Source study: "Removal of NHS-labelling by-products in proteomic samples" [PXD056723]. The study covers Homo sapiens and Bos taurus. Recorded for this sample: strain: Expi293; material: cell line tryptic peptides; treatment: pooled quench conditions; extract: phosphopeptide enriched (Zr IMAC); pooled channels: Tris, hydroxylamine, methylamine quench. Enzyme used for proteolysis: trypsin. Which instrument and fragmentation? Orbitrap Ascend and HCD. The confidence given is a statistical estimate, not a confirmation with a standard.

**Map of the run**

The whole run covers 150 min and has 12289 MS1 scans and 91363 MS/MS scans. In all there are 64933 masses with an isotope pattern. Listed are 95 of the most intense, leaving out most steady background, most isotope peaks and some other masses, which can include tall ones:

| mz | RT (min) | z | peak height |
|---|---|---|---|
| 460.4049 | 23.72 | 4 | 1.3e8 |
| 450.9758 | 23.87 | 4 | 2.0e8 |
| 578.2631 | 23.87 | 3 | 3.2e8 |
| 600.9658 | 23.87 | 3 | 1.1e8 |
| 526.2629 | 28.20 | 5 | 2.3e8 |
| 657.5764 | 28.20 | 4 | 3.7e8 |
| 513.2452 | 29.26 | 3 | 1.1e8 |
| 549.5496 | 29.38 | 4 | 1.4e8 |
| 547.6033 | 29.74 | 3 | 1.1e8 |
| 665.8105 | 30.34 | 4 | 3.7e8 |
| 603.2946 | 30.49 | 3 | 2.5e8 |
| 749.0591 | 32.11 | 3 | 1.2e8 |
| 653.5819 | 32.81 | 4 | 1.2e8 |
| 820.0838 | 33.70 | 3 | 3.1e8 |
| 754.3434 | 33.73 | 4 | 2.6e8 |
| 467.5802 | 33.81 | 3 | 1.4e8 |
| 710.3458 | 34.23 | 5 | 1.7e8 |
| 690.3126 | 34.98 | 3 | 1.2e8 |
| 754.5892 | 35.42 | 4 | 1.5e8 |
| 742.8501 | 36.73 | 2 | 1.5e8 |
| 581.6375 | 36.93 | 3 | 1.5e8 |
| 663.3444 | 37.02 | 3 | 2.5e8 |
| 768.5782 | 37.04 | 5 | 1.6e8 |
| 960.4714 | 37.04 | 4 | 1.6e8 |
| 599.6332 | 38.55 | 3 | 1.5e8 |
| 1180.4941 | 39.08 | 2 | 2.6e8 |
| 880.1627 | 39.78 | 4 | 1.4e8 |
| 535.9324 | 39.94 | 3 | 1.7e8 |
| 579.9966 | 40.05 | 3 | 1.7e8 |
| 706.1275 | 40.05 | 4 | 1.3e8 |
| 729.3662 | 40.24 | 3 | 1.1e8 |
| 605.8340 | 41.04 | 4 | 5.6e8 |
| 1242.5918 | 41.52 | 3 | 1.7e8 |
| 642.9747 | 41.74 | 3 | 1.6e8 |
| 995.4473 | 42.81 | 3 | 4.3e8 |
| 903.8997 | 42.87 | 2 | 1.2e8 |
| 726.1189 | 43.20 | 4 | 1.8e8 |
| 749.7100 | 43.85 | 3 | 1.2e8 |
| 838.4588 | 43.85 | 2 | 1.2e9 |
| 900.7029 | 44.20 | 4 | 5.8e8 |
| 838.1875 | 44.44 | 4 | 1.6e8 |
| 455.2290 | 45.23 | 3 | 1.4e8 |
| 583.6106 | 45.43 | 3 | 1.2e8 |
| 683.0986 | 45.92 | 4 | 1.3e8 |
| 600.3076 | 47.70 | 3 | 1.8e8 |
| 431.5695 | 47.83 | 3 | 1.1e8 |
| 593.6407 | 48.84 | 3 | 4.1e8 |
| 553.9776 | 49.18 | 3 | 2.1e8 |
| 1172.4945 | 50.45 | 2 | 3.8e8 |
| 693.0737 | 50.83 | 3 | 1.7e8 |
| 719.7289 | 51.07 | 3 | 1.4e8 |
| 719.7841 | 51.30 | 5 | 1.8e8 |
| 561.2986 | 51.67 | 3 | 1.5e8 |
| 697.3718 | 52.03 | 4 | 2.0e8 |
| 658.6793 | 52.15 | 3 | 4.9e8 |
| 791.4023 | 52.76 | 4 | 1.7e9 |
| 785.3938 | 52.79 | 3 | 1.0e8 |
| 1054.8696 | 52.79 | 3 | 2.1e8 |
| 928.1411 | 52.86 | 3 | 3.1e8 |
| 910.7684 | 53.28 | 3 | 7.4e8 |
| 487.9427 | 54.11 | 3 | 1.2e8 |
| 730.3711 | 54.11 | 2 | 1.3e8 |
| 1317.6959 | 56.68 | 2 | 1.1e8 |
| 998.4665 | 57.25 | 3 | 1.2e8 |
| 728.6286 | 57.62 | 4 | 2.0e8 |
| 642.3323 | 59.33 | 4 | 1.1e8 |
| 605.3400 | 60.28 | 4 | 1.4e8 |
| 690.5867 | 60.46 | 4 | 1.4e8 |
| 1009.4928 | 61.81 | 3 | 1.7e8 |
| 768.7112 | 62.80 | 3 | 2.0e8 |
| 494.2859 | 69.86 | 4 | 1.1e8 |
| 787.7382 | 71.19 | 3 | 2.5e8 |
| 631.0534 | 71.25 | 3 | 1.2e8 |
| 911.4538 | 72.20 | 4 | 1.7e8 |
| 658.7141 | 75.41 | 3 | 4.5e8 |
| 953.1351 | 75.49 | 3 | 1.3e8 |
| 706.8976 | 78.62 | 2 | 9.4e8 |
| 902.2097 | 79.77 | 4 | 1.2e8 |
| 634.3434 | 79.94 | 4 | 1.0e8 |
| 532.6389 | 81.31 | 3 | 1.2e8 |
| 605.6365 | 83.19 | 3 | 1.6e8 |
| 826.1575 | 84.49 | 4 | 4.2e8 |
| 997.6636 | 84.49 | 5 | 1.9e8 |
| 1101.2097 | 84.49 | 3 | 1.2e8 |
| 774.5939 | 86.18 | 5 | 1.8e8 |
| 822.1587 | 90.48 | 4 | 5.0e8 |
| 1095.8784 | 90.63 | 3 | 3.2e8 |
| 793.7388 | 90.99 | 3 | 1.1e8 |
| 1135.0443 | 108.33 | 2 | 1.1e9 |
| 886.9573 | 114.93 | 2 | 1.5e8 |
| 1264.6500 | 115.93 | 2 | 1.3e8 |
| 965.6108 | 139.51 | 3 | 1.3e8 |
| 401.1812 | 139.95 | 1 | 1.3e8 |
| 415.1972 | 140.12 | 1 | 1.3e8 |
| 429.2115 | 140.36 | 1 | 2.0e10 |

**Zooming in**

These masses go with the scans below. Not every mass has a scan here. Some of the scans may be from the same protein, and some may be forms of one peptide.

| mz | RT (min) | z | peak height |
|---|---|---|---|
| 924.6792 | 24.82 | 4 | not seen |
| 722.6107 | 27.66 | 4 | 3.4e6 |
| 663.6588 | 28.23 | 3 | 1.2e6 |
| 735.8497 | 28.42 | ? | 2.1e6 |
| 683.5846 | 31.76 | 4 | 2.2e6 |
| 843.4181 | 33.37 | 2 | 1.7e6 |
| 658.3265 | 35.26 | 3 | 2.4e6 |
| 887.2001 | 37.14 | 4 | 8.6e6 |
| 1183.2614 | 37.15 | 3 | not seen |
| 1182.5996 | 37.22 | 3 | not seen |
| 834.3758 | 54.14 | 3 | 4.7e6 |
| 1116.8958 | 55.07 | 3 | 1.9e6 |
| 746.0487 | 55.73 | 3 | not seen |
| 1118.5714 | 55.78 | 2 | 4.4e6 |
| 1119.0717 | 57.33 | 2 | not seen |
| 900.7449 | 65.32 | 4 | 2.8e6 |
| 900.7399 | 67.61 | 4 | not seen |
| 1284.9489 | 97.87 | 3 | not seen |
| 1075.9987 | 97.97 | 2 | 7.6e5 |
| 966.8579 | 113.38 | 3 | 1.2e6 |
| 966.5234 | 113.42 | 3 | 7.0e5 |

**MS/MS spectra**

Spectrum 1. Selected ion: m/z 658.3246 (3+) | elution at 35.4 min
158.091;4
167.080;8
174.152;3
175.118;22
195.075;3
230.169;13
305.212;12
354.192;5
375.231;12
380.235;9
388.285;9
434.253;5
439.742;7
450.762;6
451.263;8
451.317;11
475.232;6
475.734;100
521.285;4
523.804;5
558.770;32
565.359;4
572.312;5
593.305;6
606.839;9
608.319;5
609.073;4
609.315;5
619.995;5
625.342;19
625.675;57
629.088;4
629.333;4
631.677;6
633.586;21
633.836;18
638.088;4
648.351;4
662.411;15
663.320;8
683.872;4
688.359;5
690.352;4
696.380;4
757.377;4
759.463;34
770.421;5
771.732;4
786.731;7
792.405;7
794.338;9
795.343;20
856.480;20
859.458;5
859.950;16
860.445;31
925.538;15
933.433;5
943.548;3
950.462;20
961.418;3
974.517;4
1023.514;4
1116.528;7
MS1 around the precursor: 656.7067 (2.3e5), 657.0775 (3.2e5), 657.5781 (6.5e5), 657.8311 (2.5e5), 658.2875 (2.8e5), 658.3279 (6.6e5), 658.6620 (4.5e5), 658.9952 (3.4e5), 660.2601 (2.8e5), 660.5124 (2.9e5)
Peptide: (tmtpro)-MRDAGDPS(ph)PPNK(tmtpro)
Confidence in the match: 0.99
What each peak is: 305.212: intact tag; 354.192: b3++; 380.235: y4++; 451.317: y1; 475.734: b6++; 558.770: b8-H3PO4++; 565.359: y2; 662.411: y3; 690.352: b3-NH3; 759.463: y4; 925.538: y6-H3PO4; 933.433: b6-NH3; 950.462: b6; 1023.514: y6; 1116.528: b8-H3PO4

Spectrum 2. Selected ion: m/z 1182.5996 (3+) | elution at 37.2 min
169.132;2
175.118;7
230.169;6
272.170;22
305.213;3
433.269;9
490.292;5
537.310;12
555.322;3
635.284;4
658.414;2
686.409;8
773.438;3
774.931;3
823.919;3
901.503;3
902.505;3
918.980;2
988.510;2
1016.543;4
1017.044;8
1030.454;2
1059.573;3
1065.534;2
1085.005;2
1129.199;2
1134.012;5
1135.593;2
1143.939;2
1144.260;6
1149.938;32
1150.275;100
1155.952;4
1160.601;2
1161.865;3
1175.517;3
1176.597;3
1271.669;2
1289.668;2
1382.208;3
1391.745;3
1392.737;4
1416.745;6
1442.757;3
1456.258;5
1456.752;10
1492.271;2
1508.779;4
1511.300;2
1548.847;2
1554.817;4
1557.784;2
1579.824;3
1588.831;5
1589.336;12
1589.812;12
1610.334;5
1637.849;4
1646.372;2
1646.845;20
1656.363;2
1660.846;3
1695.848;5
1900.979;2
Peptide: (tmtpro)-QGPVSQSATQQPVTADK(tmtpro)QQGHEPVS(ph)PR
Confidence in the match: 0.99
What each peak is: 175.118: y1; 272.170: y2; 305.213: intact tag; 433.269: b1; 490.292: b2; 537.310: y5-H3PO4; 635.284: y5; 658.414: a4; 686.409: b4; 773.438: b5; 774.931: y11-H3PO4++; 823.919: y11++; 901.503: b6; 902.505: b6 M+1; 988.510: y9-H3PO4; 1016.543: y16-H3PO4++; 1017.044: y16-H3PO4++ M+1; 1059.573: b8; 1065.534: y16++; 1149.938: parent-H3PO4+++; 1150.275: parent-H3PO4+++ M+1; 1160.601: b9; 1176.597: parent-H2O+++; 1271.669: b10-NH3; 1391.745: b21++; 1416.745: b11; 1456.258: b22++; 1456.752: b22++ M+1; 1548.847: y11-H3PO4; 1588.831: b25-H3PO4++; 1589.336: b25-H3PO4++ M+1; 1637.849: b25++; 1646.845: y11

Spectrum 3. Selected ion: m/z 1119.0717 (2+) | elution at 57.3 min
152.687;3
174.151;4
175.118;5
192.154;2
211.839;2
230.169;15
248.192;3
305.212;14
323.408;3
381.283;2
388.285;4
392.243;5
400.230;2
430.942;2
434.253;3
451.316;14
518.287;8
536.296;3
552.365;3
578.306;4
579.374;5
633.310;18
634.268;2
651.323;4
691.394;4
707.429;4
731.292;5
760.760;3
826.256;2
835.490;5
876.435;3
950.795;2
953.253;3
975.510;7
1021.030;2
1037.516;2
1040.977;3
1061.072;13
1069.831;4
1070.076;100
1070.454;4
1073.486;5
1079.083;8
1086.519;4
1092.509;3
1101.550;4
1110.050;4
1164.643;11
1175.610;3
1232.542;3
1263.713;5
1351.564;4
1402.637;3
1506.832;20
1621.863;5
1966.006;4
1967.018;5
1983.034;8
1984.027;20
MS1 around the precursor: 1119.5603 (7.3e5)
Peptide: (tmtpro)-SGS(ph)N(deam)GSVVSLEQQQK(tmtpro)
Confidence in the match: 0.90
What each peak is: 305.212: intact tag; 392.243: b1; 451.316: y1; 518.287: b3-H3PO4; 579.374: y2; 633.310: b4-H3PO4; 707.429: y3; 731.292: b4; 835.490: y4; 876.435: b7-H3PO4; 975.510: b8-H3PO4; 1070.076: parent-H3PO4++; 1073.486: b8; 1110.050: parent-H2O++; 1164.643: y7; 1175.610: b10-H3PO4; 1263.713: y8; 1402.637: b11; 1506.832: y11; 1621.863: y12

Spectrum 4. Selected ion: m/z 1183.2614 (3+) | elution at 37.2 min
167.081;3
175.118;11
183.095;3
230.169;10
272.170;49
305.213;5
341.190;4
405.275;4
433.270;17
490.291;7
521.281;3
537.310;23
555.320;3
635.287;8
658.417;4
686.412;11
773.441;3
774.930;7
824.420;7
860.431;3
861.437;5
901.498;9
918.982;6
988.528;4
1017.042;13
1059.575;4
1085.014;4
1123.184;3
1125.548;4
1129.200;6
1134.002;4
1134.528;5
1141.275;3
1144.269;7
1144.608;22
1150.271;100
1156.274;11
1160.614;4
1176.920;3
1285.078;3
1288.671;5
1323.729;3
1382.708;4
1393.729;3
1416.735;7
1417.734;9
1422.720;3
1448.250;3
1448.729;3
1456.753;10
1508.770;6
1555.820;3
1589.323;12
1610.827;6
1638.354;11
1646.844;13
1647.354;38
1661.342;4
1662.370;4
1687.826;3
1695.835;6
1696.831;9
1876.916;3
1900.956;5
Peptide: (tmtpro)-QGPVSQSATQQPVTADK(tmtpro)QQGHEPVS(ph)PR via the M+2 peak
Confidence in the match: 0.70
Other contenders: (tmtpro)-QGPVSQSATQQPVTADK(tmtpro)QQ(deam)GHEPVS(ph)PR via the M+1 peak (confidence 0.10); (tmtpro)-QGPVSQSATQQPVTADK(tmtpro)Q(deam)QGHEPVS(ph)PR via the M+1 peak (confidence 0.10); (tmtpro)-QGPVSQSATQQ(deam)PVTADK(tmtpro)QQGHEPVS(ph)PR via the M+1 peak (confidence 0.05)
The extra dalton could be deamidation or an isotope peak.
What each peak is, assuming the first: 175.118: y1; 272.170: y2; 305.213: intact tag; 341.190: y3-H3PO4; 405.275: a1; 433.270: b1; 490.291: b2; 537.310: y5-H3PO4; 635.287: y5; 658.417: a4; 686.412: b4; 773.441: b5; 774.930: y11-H3PO4++; 860.431: y8-H3PO4; 861.437: y8-H3PO4 M+1; 901.498: b6; 988.528: b7; 1059.575: b8; 1144.608: y18-H3PO4++; 1160.614: b9; 1176.920: parent-NH3+++; 1288.671: b10; 1416.735: b11; 1417.734: b11 M+1

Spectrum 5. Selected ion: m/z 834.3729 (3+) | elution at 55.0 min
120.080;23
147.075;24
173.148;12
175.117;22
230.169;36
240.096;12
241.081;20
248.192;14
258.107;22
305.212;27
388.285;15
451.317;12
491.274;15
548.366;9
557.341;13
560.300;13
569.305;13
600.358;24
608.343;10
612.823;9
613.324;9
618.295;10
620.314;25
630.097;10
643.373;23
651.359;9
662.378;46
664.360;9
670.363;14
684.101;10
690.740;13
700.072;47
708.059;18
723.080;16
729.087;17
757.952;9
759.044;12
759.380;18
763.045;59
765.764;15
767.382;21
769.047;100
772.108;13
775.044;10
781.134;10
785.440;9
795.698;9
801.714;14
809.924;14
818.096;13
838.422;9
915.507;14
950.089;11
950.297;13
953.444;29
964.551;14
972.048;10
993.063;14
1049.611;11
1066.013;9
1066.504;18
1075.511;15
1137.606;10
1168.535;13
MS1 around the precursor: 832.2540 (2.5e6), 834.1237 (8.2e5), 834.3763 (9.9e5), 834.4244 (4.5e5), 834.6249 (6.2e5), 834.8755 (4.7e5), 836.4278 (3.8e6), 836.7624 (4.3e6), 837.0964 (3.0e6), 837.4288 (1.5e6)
Peptide: (tmtpro)-ADEFADQSPGNLSS(ph)SS(ph)LRR
Confidence in the match: 0.25
Other contenders: (tmtpro)-ADEFADQSPGNLSS(ph)S(ph)SLRR (confidence 0.20); (tmtpro)-ADEFADQSPGNLS(ph)SSS(ph)LRR (confidence 0.15); (tmtpro)-ADEFADQSPGNLS(ph)SS(ph)SLRR (confidence 0.10); anything else (confidence 0.30)
The peaks do not settle the modification site.
What each peak is, assuming the first: 120.080: Imm-F; 175.117: y1; 305.212: intact tag; 491.274: b2; 600.358: y5-H3PO4; 618.295: y11-H3PO4++; 620.314: b3; 767.382: b4; 801.714: parent-H3PO4+++; 838.422: b5; 953.444: b6; 1168.535: b8

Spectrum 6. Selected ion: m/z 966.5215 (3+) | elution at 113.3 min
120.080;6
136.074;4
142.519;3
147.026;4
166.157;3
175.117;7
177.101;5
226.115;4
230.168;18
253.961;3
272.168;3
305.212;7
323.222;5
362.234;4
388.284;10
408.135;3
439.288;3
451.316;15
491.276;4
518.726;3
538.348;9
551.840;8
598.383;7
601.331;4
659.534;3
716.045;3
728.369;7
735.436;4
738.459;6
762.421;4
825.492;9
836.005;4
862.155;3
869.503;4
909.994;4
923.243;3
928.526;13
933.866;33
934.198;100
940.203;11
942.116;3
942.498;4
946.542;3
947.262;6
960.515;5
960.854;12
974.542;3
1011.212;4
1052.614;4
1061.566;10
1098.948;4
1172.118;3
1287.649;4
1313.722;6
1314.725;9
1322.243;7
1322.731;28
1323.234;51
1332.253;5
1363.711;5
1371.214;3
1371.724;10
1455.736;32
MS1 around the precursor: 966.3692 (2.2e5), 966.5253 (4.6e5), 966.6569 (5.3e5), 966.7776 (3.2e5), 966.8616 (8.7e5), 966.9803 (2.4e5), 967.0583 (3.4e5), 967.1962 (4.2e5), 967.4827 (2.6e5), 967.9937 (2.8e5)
Peptide: (tmtpro)-GEALSALDS(ph)K(tmtpro)ANNLSSLSK(tmtpro)
Confidence in the match: 0.98
What each peak is: 305.212: intact tag; 362.234: b1; 451.316: y1; 491.276: b2; 538.348: y2; 738.459: y4; 762.421: b5; 825.492: y5; 909.994: y11-H2O++; 928.526: b7-H2O; 933.866: parent-H3PO4+++; 934.198: parent-H3PO4+++ M+1; 946.542: b7; 960.515: parent-H2O+++; 960.854: parent-NH3+++; 1052.614: y7; 1061.566: b8

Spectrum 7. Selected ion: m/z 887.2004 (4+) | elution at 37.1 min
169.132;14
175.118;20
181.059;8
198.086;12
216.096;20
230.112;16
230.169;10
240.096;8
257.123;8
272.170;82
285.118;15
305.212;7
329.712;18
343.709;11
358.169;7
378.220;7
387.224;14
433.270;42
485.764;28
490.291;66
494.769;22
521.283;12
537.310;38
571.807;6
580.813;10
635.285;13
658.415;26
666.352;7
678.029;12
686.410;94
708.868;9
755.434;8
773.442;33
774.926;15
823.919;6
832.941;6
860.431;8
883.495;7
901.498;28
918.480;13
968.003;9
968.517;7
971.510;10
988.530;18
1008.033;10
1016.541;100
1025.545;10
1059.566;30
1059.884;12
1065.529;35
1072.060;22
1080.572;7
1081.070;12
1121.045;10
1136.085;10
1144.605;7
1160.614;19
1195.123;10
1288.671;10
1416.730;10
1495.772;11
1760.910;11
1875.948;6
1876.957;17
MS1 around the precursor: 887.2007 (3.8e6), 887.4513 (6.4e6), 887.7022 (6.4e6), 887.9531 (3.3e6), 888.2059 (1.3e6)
The same neutral mass as scan 2, at another charge and at about the same time. Recurring here: that scan's b8, b9, b11, y1, y2, y5, y11++ and y16++.
Peptide: (tmtpro)-QGPVSQSATQQPVTADK(tmtpro)QQGHEPVS(ph)PR
Confidence in the match: 0.99
What each peak is: 175.118: y1; 198.086: int. SQ-H2O; 216.096: int. SQ; 230.112: int. TQ; 257.123: int. QQ; 272.170: y2; 305.212: intact tag; 358.169: int. TQQ; 433.270: b1; 490.291: b2; 537.310: y5-H3PO4; 635.285: y5; 658.415: a4; 666.352: y6-H3PO4; 686.410: b4; 755.434: b5-H2O; 773.442: b5; 774.926: y11-H3PO4++; 823.919: y11++; 860.431: y8-H3PO4; 883.495: b6-H2O; 901.498: b6; 918.480: y14-H3PO4++; 971.510: b7-NH3; 988.530: b7; 1016.541: y16-H3PO4++; 1059.566: b8; 1065.529: y16++; 1080.572: y17-H3PO4++; 1081.070: y17-H3PO4++ M+1; 1121.045: y17-NH3++; 1144.605: y18-H3PO4++; 1160.614: b9; 1195.123: y19-H3PO4++; 1288.671: b10; 1416.730: b11; 1495.772: b12-H2O

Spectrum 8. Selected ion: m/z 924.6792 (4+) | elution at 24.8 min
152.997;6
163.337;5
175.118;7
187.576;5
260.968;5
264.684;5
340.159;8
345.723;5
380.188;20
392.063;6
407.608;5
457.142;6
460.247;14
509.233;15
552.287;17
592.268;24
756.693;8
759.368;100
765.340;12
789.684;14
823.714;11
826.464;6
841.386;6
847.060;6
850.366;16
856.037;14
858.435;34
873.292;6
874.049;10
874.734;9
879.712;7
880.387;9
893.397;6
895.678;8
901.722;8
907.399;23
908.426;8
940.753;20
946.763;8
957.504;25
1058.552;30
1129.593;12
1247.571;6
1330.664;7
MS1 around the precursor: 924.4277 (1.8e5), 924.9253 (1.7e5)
Peptide: (tmtpro)-SSSQRS(ph)PSPGPNHTSNSSNASNATVVPQNSSAR via the M+1 peak
Confidence in the match: 0.50
Other contenders: (tmtpro)-S(ph)SSQRSPSPGPNHTSNSSNASNATVVPQNSSAR via the M+1 peak (confidence 0.15); (tmtpro)-SS(ph)SQRSPSPGPNHTSNSSNASNATVVPQNSSAR via the M+1 peak (confidence 0.10); (tmtpro)-SSS(ph)QRSPSPGPNHTSNSSNASNATVVPQNSSAR via the M+1 peak (confidence 0.05); anything else (confidence 0.20)
The peaks do not settle the modification site.
What each peak is, assuming the first: 175.118: y1; 340.159: int. PQN; 380.188: y7++; 460.247: b6-H3PO4++; 509.233: b6++; 552.287: b8-H3PO4++; 592.268: b8-H2O++; 759.368: y7; 765.340: b19+++; 856.037: b22+++; 858.435: y8; 879.712: b23+++; 957.504: y9; 1058.552: y10; 1129.593: y11; 1247.571: y25++; 1330.664: y13

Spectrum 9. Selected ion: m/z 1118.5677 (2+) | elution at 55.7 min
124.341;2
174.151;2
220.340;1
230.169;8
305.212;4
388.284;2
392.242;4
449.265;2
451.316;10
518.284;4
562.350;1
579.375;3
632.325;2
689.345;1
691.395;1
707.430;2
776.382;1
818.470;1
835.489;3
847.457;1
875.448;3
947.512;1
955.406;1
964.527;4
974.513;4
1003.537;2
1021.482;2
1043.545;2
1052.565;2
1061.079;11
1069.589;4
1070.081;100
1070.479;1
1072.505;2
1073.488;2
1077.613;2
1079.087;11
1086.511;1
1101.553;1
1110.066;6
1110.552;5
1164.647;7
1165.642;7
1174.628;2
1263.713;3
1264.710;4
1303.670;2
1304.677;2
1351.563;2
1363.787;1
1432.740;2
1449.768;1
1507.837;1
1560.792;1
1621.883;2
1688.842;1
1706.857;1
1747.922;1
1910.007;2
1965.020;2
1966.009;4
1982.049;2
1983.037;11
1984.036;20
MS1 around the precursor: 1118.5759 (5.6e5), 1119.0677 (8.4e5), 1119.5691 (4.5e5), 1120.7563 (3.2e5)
Compared with scan 3, this peptide measures about 1.01 Da lighter. Shared peaks include that scan's b1, y1, y2, y3, y4, y7 and y8.
Peptide: (tmtpro)-SGS(ph)NGSVVSLEQQQK(tmtpro)
Confidence in the match: 0.95
What each peak is: 305.212: intact tag; 392.242: b1; 449.265: b2; 451.316: y1; 518.284: b3-H3PO4; 562.350: y2-NH3; 579.375: y2; 632.325: b4-H3PO4; 689.345: b5-H3PO4; 707.430: y3; 776.382: b6-H3PO4; 818.470: y4-NH3; 835.489: y4; 875.448: b7-H3PO4; 947.512: y5-NH3; 955.406: b7-H2O; 964.527: y5; 974.513: b8-H3PO4; 1069.589: parent-H3PO4++; 1072.505: b8; 1077.613: y6; 1110.066: parent-NH3++; 1164.647: y7; 1165.642: y7 M+1; 1174.628: b10-H3PO4; 1263.713: y8; 1303.670: b11-H3PO4; 1304.677: b11-H3PO4 M+1

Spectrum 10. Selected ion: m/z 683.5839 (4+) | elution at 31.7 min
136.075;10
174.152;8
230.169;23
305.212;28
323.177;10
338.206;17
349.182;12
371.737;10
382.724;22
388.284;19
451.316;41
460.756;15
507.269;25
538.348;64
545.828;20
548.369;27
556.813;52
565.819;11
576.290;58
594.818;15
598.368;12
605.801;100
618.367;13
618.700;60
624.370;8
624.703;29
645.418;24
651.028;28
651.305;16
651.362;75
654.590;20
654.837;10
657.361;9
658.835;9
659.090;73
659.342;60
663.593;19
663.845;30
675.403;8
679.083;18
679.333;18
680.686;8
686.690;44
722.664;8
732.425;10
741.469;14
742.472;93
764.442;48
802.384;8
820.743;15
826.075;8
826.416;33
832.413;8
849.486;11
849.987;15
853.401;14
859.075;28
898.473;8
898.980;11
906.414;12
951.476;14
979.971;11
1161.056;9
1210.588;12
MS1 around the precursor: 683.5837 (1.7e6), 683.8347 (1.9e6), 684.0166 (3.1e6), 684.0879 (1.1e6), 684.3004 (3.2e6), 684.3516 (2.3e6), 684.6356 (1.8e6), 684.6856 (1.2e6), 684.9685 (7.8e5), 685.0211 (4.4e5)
Peptide: (tmtpro)-SDS(ph)PENK(tmtpro)YSDSTGHSK(tmtpro)
Confidence in the match: 0.98
What each peak is: 136.075: Imm-Y; 305.212: intact tag; 338.206: y3++; 451.316: y1; 460.756: y6++; 507.269: b2; 538.348: y2; 576.290: b3-H3PO4; 659.090: parent-H3PO4++++; 659.342: parent-H3PO4++++ M+1; 675.403: y3; 679.083: parent-H2O++++; 679.333: parent-NH3++++; 686.690: y13+++; 732.425: y4; 802.384: b5-H3PO4; 906.414: b10++; 979.971: b13-H3PO4++

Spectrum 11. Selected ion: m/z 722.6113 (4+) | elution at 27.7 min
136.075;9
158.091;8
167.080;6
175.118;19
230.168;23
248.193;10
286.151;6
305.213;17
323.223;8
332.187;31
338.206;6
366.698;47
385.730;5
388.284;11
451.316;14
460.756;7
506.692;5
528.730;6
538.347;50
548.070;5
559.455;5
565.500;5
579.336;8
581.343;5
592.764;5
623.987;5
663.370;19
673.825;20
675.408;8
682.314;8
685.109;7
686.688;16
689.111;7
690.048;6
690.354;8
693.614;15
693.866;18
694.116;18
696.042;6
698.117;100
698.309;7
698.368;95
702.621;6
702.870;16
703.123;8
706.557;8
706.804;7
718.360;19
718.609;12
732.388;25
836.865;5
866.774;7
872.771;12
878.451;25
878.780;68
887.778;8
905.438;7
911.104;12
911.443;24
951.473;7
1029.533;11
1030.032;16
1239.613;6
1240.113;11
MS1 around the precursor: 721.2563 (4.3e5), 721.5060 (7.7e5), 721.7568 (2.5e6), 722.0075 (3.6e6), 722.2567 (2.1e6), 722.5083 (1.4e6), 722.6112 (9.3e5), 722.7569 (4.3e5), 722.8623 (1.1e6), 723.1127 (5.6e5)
Relative to scan 10, the neutral mass is about 156.11 Da heavier. The peaks in common include scan 10's y1, y2, y3, y3++, y6++ and y13+++. Shifted by that mass: scan 10's b2 to 663.370 (b3 here).
Peptide: (tmtpro)-RSDS(ph)PENK(tmtpro)YSDSTGHSK(tmtpro)
Confidence in the match: 0.90
What each peak is: 136.075: Imm-Y; 305.213: intact tag; 332.187: b3++; 338.206: y3++; 366.698: b4-H3PO4++; 451.316: y1; 460.756: y6++; 528.730: b6++; 538.347: y2; 663.370: b3; 675.408: y3; 686.688: y13+++; 698.117: parent-H3PO4++++; 698.368: parent-H3PO4++++ M+1; 732.388: b4-H3PO4; 1029.533: y13++; 1030.032: y13++ M+1

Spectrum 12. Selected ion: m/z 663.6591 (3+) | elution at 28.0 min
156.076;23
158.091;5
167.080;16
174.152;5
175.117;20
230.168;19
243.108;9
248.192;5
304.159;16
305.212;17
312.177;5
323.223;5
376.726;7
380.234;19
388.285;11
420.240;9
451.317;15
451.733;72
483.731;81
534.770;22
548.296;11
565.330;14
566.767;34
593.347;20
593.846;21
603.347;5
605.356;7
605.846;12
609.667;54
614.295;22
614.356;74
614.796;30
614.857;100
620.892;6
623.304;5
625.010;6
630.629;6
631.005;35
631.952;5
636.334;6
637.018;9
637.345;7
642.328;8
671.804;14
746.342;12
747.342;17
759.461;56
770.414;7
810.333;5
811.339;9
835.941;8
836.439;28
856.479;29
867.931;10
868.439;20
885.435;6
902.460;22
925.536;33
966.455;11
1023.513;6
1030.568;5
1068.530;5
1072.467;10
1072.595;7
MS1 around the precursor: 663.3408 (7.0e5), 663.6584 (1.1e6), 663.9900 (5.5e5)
Against scan 1, the neutral mass is about 16.00 Da heavier. The peaks in common include scan 1's y1, y4, y4++ and y6. Shifted by that mass, divided by the ion's charge: that scan's b6 to 966.455, b6++ to 483.731.
Peptide: (tmtpro)-M(ox)RDAGDPS(ph)PPNK(tmtpro)
Confidence in the match: 0.90
What each peak is: 305.212: intact tag; 380.234: y4++; 451.317: y1; 483.731: b6++; 566.767: b8-H3PO4++; 631.005: parent-H3PO4+++; 642.328: y10-H3PO4++; 759.461: y4; 902.460: b6-CH4SO; 925.536: y6-H3PO4; 966.455: b6; 1023.513: y6

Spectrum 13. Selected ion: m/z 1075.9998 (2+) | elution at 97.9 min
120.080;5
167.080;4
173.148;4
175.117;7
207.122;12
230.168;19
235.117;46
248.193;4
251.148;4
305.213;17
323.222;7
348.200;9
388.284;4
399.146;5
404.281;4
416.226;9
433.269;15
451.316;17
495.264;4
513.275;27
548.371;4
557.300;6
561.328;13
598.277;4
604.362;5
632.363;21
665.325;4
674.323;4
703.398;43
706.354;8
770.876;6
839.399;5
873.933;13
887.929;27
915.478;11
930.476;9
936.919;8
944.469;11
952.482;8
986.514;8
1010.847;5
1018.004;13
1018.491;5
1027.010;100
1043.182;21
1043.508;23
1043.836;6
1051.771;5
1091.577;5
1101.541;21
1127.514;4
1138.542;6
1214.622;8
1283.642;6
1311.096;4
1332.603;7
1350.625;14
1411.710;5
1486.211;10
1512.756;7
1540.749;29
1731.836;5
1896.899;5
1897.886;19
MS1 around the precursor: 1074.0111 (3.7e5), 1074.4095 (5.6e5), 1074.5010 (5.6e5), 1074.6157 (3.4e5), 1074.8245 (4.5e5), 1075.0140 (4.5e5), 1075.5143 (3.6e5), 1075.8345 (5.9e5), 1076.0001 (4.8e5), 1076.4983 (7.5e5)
Peptide: (tmtpro)-QQAAPDADLS(ph)QEPHLF
Confidence in the match: 0.99
What each peak is: 120.080: Imm-F; 207.122: int. PH-CO; 235.117: int. PH; 251.148: int. HL; 305.213: intact tag; 348.200: int. PHL; 399.146: int. PDAD; 416.226: y3; 433.269: b1; 495.264: y4-H2O; 513.275: y4; 561.328: b2; 632.363: b3; 703.398: b4; 839.399: y7-H3PO4; 887.929: b14-H3PO4++; 915.478: b6; 936.919: b14++; 944.469: b15-H3PO4++; 952.482: y8-H3PO4; 986.514: b7; 1027.010: parent-H3PO4++; 1101.541: b8; 1138.542: y10-H3PO4; 1214.622: b9; 1283.642: b10-H3PO4; 1350.625: y12-H3PO4; 1411.710: b11-H3PO4; 1540.749: b12-H3PO4

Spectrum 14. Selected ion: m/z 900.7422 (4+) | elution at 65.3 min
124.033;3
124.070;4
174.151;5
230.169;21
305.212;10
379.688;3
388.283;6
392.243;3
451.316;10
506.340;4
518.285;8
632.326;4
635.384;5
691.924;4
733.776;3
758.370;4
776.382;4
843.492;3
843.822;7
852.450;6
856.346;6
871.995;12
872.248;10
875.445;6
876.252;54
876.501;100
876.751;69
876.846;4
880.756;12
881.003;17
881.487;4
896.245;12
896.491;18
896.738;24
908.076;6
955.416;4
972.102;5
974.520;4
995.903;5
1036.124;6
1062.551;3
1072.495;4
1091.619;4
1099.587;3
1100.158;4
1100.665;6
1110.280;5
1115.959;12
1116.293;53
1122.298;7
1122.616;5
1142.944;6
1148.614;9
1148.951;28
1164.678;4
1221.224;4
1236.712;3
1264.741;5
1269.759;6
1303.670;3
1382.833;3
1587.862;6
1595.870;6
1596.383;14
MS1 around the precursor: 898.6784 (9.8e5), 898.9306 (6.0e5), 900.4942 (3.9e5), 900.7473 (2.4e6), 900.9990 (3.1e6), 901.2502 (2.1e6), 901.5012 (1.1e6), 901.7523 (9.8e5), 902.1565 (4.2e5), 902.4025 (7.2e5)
Compared with scan 9, this peptide measures about 1363.82 Da heavier. The peaks in common include scan 9's b1, b8 and y1.
Peptide: (tmtpro)-SGS(ph)NGSVVSLEQQQK(tmtpro)IEEQK(tmtpro)K(tmtpro)
Confidence in the match: 0.95
What each peak is: 305.212: intact tag; 392.243: b1; 451.316: y1; 506.340: y3++; 518.285: b3-H3PO4; 632.326: b4-H3PO4; 635.384: y5++; 691.924: y6++; 733.776: y10+++; 776.382: b6-H3PO4; 843.492: y13+++; 843.822: y13+++ M+1; 856.346: b6-H2O; 875.445: b7-H3PO4; 876.252: parent-H3PO4++++; 876.501: parent-H3PO4++++ M+1; 876.751: parent-H3PO4++++ M+2; 896.245: parent-H2O++++; 896.491: parent-NH3++++; 896.738: parent-NH3++++ M+1; 908.076: y7++; 955.416: b7-H2O; 972.102: y8++; 974.520: b8-H3PO4; 1036.124: y9++; 1072.495: b8; 1100.158: y10++; 1100.665: y10++ M+1; 1164.678: y11++; 1221.224: y12++; 1264.741: y13++; 1269.759: y5; 1303.670: b11-H3PO4; 1382.833: y6; 1595.870: y20-H2O++; 1596.383: y20-H2O++ M+1

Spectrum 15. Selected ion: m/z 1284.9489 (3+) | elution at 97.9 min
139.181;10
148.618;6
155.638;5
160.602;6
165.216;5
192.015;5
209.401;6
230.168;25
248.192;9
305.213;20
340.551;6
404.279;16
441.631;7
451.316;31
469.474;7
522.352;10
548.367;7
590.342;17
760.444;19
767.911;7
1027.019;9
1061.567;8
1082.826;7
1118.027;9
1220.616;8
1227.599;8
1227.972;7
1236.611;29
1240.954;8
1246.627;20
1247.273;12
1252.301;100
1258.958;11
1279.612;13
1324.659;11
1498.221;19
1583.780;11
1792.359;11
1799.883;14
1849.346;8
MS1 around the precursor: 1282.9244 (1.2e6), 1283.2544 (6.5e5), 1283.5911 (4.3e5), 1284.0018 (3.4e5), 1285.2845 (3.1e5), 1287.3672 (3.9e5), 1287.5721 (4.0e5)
Peptide: (tmtpro)-VADGLPLAASMQEDEQSGRDLQQYQS(ph)QAK(tmtpro) via the M+1 peak
Confidence in the match: 0.40
Other contenders: (tmtpro)-VADGLPLAAS(ph)MQEDEQSGRDLQQYQSQAK(tmtpro) via the M+1 peak (confidence 0.15); (tmtpro)-VADGLPLAASMQEDEQSGRDLQQY(ph)QSQAK(tmtpro) via the M+1 peak (confidence 0.15); (tmtpro)-VADGLPLAASMQEDEQS(ph)GRDLQQYQSQAK(tmtpro) via the M+1 peak (confidence 0.10); anything else (confidence 0.20)
The peaks do not settle the modification site.
What each peak is, assuming the first: 305.213: intact tag; 404.279: b1; 451.316: y1; 522.352: y2; 590.342: b3; 760.444: b5

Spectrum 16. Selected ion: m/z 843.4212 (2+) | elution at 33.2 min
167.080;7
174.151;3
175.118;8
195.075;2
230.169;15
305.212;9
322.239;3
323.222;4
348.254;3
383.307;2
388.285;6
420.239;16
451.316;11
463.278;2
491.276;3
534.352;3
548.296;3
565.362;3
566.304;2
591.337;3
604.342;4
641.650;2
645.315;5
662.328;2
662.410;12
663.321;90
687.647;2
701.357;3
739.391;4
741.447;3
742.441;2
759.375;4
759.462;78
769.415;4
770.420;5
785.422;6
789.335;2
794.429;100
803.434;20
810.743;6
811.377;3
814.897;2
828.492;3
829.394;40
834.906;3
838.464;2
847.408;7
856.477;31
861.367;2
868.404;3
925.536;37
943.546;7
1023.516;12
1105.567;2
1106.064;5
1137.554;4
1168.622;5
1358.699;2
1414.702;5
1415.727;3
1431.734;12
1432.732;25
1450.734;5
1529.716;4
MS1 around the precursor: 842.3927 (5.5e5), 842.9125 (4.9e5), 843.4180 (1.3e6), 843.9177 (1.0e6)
Compared with scan 1, the neutral mass is about 287.12 Da lighter. Shared peaks include that scan's y1, y2, y3, y4 and y6.
Peptide: (tmtpro)-DAGDPS(ph)PPNK(tmtpro)
Confidence in the match: 0.99
What each peak is: 305.212: intact tag; 420.239: b1; 451.316: y1; 463.278: a2; 491.276: b2; 548.296: b3; 565.362: y2; 645.315: b4-H2O; 662.410: y3; 663.321: b4; 741.447: y4-H2O; 742.441: y4-NH3; 759.462: y4; 794.429: parent-H3PO4++; 828.492: y5-H3PO4; 829.394: b6-H3PO4; 834.906: parent-NH3++; 925.536: y6-H3PO4; 1023.516: y6; 1137.554: b9-H3PO4; 1168.622: y9-H3PO4

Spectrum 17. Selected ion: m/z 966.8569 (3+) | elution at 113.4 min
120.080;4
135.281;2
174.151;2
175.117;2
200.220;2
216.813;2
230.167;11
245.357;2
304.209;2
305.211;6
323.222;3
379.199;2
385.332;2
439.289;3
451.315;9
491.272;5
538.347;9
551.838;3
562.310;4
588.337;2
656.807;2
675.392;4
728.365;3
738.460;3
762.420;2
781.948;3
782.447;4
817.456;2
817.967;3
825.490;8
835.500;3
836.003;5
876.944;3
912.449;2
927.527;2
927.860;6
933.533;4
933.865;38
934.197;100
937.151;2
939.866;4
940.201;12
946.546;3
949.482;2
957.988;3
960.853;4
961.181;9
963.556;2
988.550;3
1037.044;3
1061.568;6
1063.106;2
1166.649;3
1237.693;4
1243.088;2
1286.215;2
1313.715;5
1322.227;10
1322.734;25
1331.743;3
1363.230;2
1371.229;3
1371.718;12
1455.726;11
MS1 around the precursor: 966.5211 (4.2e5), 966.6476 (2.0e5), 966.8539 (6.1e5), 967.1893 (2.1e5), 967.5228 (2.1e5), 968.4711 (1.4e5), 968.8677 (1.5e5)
Peptide: (tmtpro)-GEALSALDS(ph)K(tmtpro)ANNLSSLSK(tmtpro) via the M+1 peak
Confidence in the match: 0.99
What each peak is: 305.211: intact tag; 451.315: y1; 491.272: b2; 538.347: y2; 562.310: b3; 675.392: b4; 738.460: y4; 762.420: b5; 781.948: b10-H3PO4++; 782.447: b10-H3PO4++ M+1; 825.490: y5; 835.500: y10++; 836.003: y10++ M+1; 927.527: y12-H3PO4++; 933.865: parent-H3PO4+++; 934.197: parent-H3PO4+++ M+1; 946.546: b7; 960.853: parent-NH3+++; 961.181: parent-NH3+++ M+1; 1037.044: b14++; 1061.568: b8; 1063.106: y15-H3PO4++; 1166.649: y8; 1237.693: y9

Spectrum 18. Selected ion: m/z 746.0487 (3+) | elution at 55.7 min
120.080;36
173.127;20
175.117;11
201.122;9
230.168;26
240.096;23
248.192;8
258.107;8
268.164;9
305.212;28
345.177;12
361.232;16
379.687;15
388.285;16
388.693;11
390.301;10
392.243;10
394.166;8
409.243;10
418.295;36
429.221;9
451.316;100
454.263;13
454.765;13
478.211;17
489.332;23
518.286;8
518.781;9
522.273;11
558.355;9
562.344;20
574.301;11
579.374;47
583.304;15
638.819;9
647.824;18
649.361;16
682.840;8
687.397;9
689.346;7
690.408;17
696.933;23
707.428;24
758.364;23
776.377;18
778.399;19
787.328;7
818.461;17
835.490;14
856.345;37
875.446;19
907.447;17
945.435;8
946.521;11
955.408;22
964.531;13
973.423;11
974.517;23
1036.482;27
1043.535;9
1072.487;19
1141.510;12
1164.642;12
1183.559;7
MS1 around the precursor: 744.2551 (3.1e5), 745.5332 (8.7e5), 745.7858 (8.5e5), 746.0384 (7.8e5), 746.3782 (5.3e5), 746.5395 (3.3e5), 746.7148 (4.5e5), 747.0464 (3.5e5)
The same neutral mass as scan 9, in a different charge state and at about the same time. The peaks in common include that scan's b1, b8, y1, y2, y3, y4, y5 and y7.
Peptide: (tmtpro)-SGS(ph)NGSVVSLEQQQK(tmtpro)
Confidence in the match: 0.98
What each peak is: 173.127: int. SL-CO; 201.122: int. SL; 240.096: int. EQ-H2O; 258.107: int. EQ; 305.212: intact tag; 392.243: b1; 451.316: y1; 518.286: b3-H3PO4; 562.344: y2-NH3; 579.374: y2; 689.346: b5-H3PO4; 690.408: y3-NH3; 707.428: y3; 776.377: b6-H3PO4; 787.328: b5; 818.461: y4-NH3; 835.490: y4; 856.345: b6-H2O; 875.446: b7-H3PO4; 945.435: a7; 946.521: y5-H2O; 955.408: b7-H2O; 964.531: y5; 973.423: b7; 974.517: b8-H3PO4; 1072.487: b8; 1141.510: b9-H2O; 1164.642: y7

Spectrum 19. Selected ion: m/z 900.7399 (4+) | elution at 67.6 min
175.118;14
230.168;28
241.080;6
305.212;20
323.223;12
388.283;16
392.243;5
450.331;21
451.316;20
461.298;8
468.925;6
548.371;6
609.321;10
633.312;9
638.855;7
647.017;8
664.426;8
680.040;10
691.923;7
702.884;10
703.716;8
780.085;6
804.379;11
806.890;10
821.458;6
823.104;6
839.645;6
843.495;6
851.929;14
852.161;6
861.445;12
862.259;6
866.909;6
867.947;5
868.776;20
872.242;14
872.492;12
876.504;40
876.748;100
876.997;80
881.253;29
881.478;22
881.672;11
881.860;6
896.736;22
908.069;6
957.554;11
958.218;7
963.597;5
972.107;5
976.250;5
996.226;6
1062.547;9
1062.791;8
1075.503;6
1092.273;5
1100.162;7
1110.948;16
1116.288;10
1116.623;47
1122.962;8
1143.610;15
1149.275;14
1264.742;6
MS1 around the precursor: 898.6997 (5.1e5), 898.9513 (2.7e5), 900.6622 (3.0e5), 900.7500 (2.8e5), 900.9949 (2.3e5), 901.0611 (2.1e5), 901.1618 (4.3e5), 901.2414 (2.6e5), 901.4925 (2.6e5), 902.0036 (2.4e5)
Same precursor as scan 14, but 2 min later. A modification may sit on another residue here, which would move the fragments between the two sites. Shared peaks include scan 14's b1, y1, y6++, y7++, y8++, y10++, y13++ and y13+++.
Peptide: (tmtpro)-SGSNGS(ph)VVSLEQQQK(tmtpro)IEEQK(tmtpro)K(tmtpro)
Confidence in the match: 0.60
Other contenders: (tmtpro)-SGS(ph)NGSVVSLEQQQK(tmtpro)IEEQK(tmtpro)K(tmtpro) (confidence 0.20); anything else (confidence 0.20)
The peaks do not settle the modification site.
What each peak is, assuming the first: 305.212: intact tag; 392.243: b1; 451.316: y1; 633.312: b4-NH3; 691.923: y6++; 843.495: y13+++; 908.069: y7++; 963.597: y8-NH3++; 972.107: y8++; 1100.162: y10++; 1264.742: y13++

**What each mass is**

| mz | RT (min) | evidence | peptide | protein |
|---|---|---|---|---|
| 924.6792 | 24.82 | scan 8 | (tmtpro)-SSSQRS(ph)PSPGPNHTSNSSNASNATVVPQNSSAR via the M+1 peak (site uncertain) | WAC |
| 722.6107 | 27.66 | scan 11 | (tmtpro)-RSDS(ph)PENK(tmtpro)YSDSTGHSK(tmtpro) | WAC |
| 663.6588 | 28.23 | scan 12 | (tmtpro)-M(ox)RDAGDPS(ph)PPNK(tmtpro) | WAC |
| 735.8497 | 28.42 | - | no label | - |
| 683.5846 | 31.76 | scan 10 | (tmtpro)-SDS(ph)PENK(tmtpro)YSDSTGHSK(tmtpro) | WAC |
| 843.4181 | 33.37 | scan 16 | (tmtpro)-DAGDPS(ph)PPNK(tmtpro) | WAC |
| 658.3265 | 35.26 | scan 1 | (tmtpro)-MRDAGDPS(ph)PPNK(tmtpro) | WAC |
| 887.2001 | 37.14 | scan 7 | (tmtpro)-QGPVSQSATQQPVTADK(tmtpro)QQGHEPVS(ph)PR | WAC |
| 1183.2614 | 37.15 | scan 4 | (tmtpro)-QGPVSQSATQQPVTADK(tmtpro)QQGHEPVS(ph)PR via the M+2 peak (uncertain) | WAC |
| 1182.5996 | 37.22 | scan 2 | (tmtpro)-QGPVSQSATQQPVTADK(tmtpro)QQGHEPVS(ph)PR | WAC |
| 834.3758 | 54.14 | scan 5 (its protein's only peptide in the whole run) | (tmtpro)-ADEFADQSPGNLSS(ph)SS(ph)LRR (only a guess) | BORA, if the peptide is right (rests on one peptide) |
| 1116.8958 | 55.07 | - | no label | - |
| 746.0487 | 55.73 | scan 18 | (tmtpro)-SGS(ph)NGSVVSLEQQQK(tmtpro) | KIF7 |
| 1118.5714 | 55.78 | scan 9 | (tmtpro)-SGS(ph)NGSVVSLEQQQK(tmtpro) | KIF7 |
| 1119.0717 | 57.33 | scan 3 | (tmtpro)-SGS(ph)N(deam)GSVVSLEQQQK(tmtpro) | KIF7 |
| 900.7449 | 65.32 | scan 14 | (tmtpro)-SGS(ph)NGSVVSLEQQQK(tmtpro)IEEQK(tmtpro)K(tmtpro) | KIF7 |
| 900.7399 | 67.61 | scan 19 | (tmtpro)-SGSNGS(ph)VVSLEQQQK(tmtpro)IEEQK(tmtpro)K(tmtpro) (site uncertain) | KIF7 |
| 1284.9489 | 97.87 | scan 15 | (tmtpro)-VADGLPLAASMQEDEQSGRDLQQYQS(ph)QAK(tmtpro) via the M+1 peak (only a guess) | SEC22B, if the peptide is right |
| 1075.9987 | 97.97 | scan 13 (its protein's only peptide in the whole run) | (tmtpro)-QQAAPDADLS(ph)QEPHLF | FANCA (rests on one peptide) |
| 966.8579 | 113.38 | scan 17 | (tmtpro)-GEALSALDS(ph)K(tmtpro)ANNLSSLSK(tmtpro) via the M+1 peak | SEC22B |
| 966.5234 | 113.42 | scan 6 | (tmtpro)-GEALSALDS(ph)K(tmtpro)ANNLSSLSK(tmtpro) | SEC22B |

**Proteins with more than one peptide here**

- Scans 1, 2, 4, 7, 8, 10, 11, 12 and 16: 6 peptides of WW domain-containing adapter protein with coiled-coil (WAC, Q9BTA9). These scans cover residues 46-57, 61-77, 487-513 and 518-550 of its 647 residues.
- Scans 3, 9, 14, 18 and 19: 2 peptides of Kinesin-like protein KIF7 (KIF7, Q2M1P5). These scans cover residues 893-913 of its 1343 residues.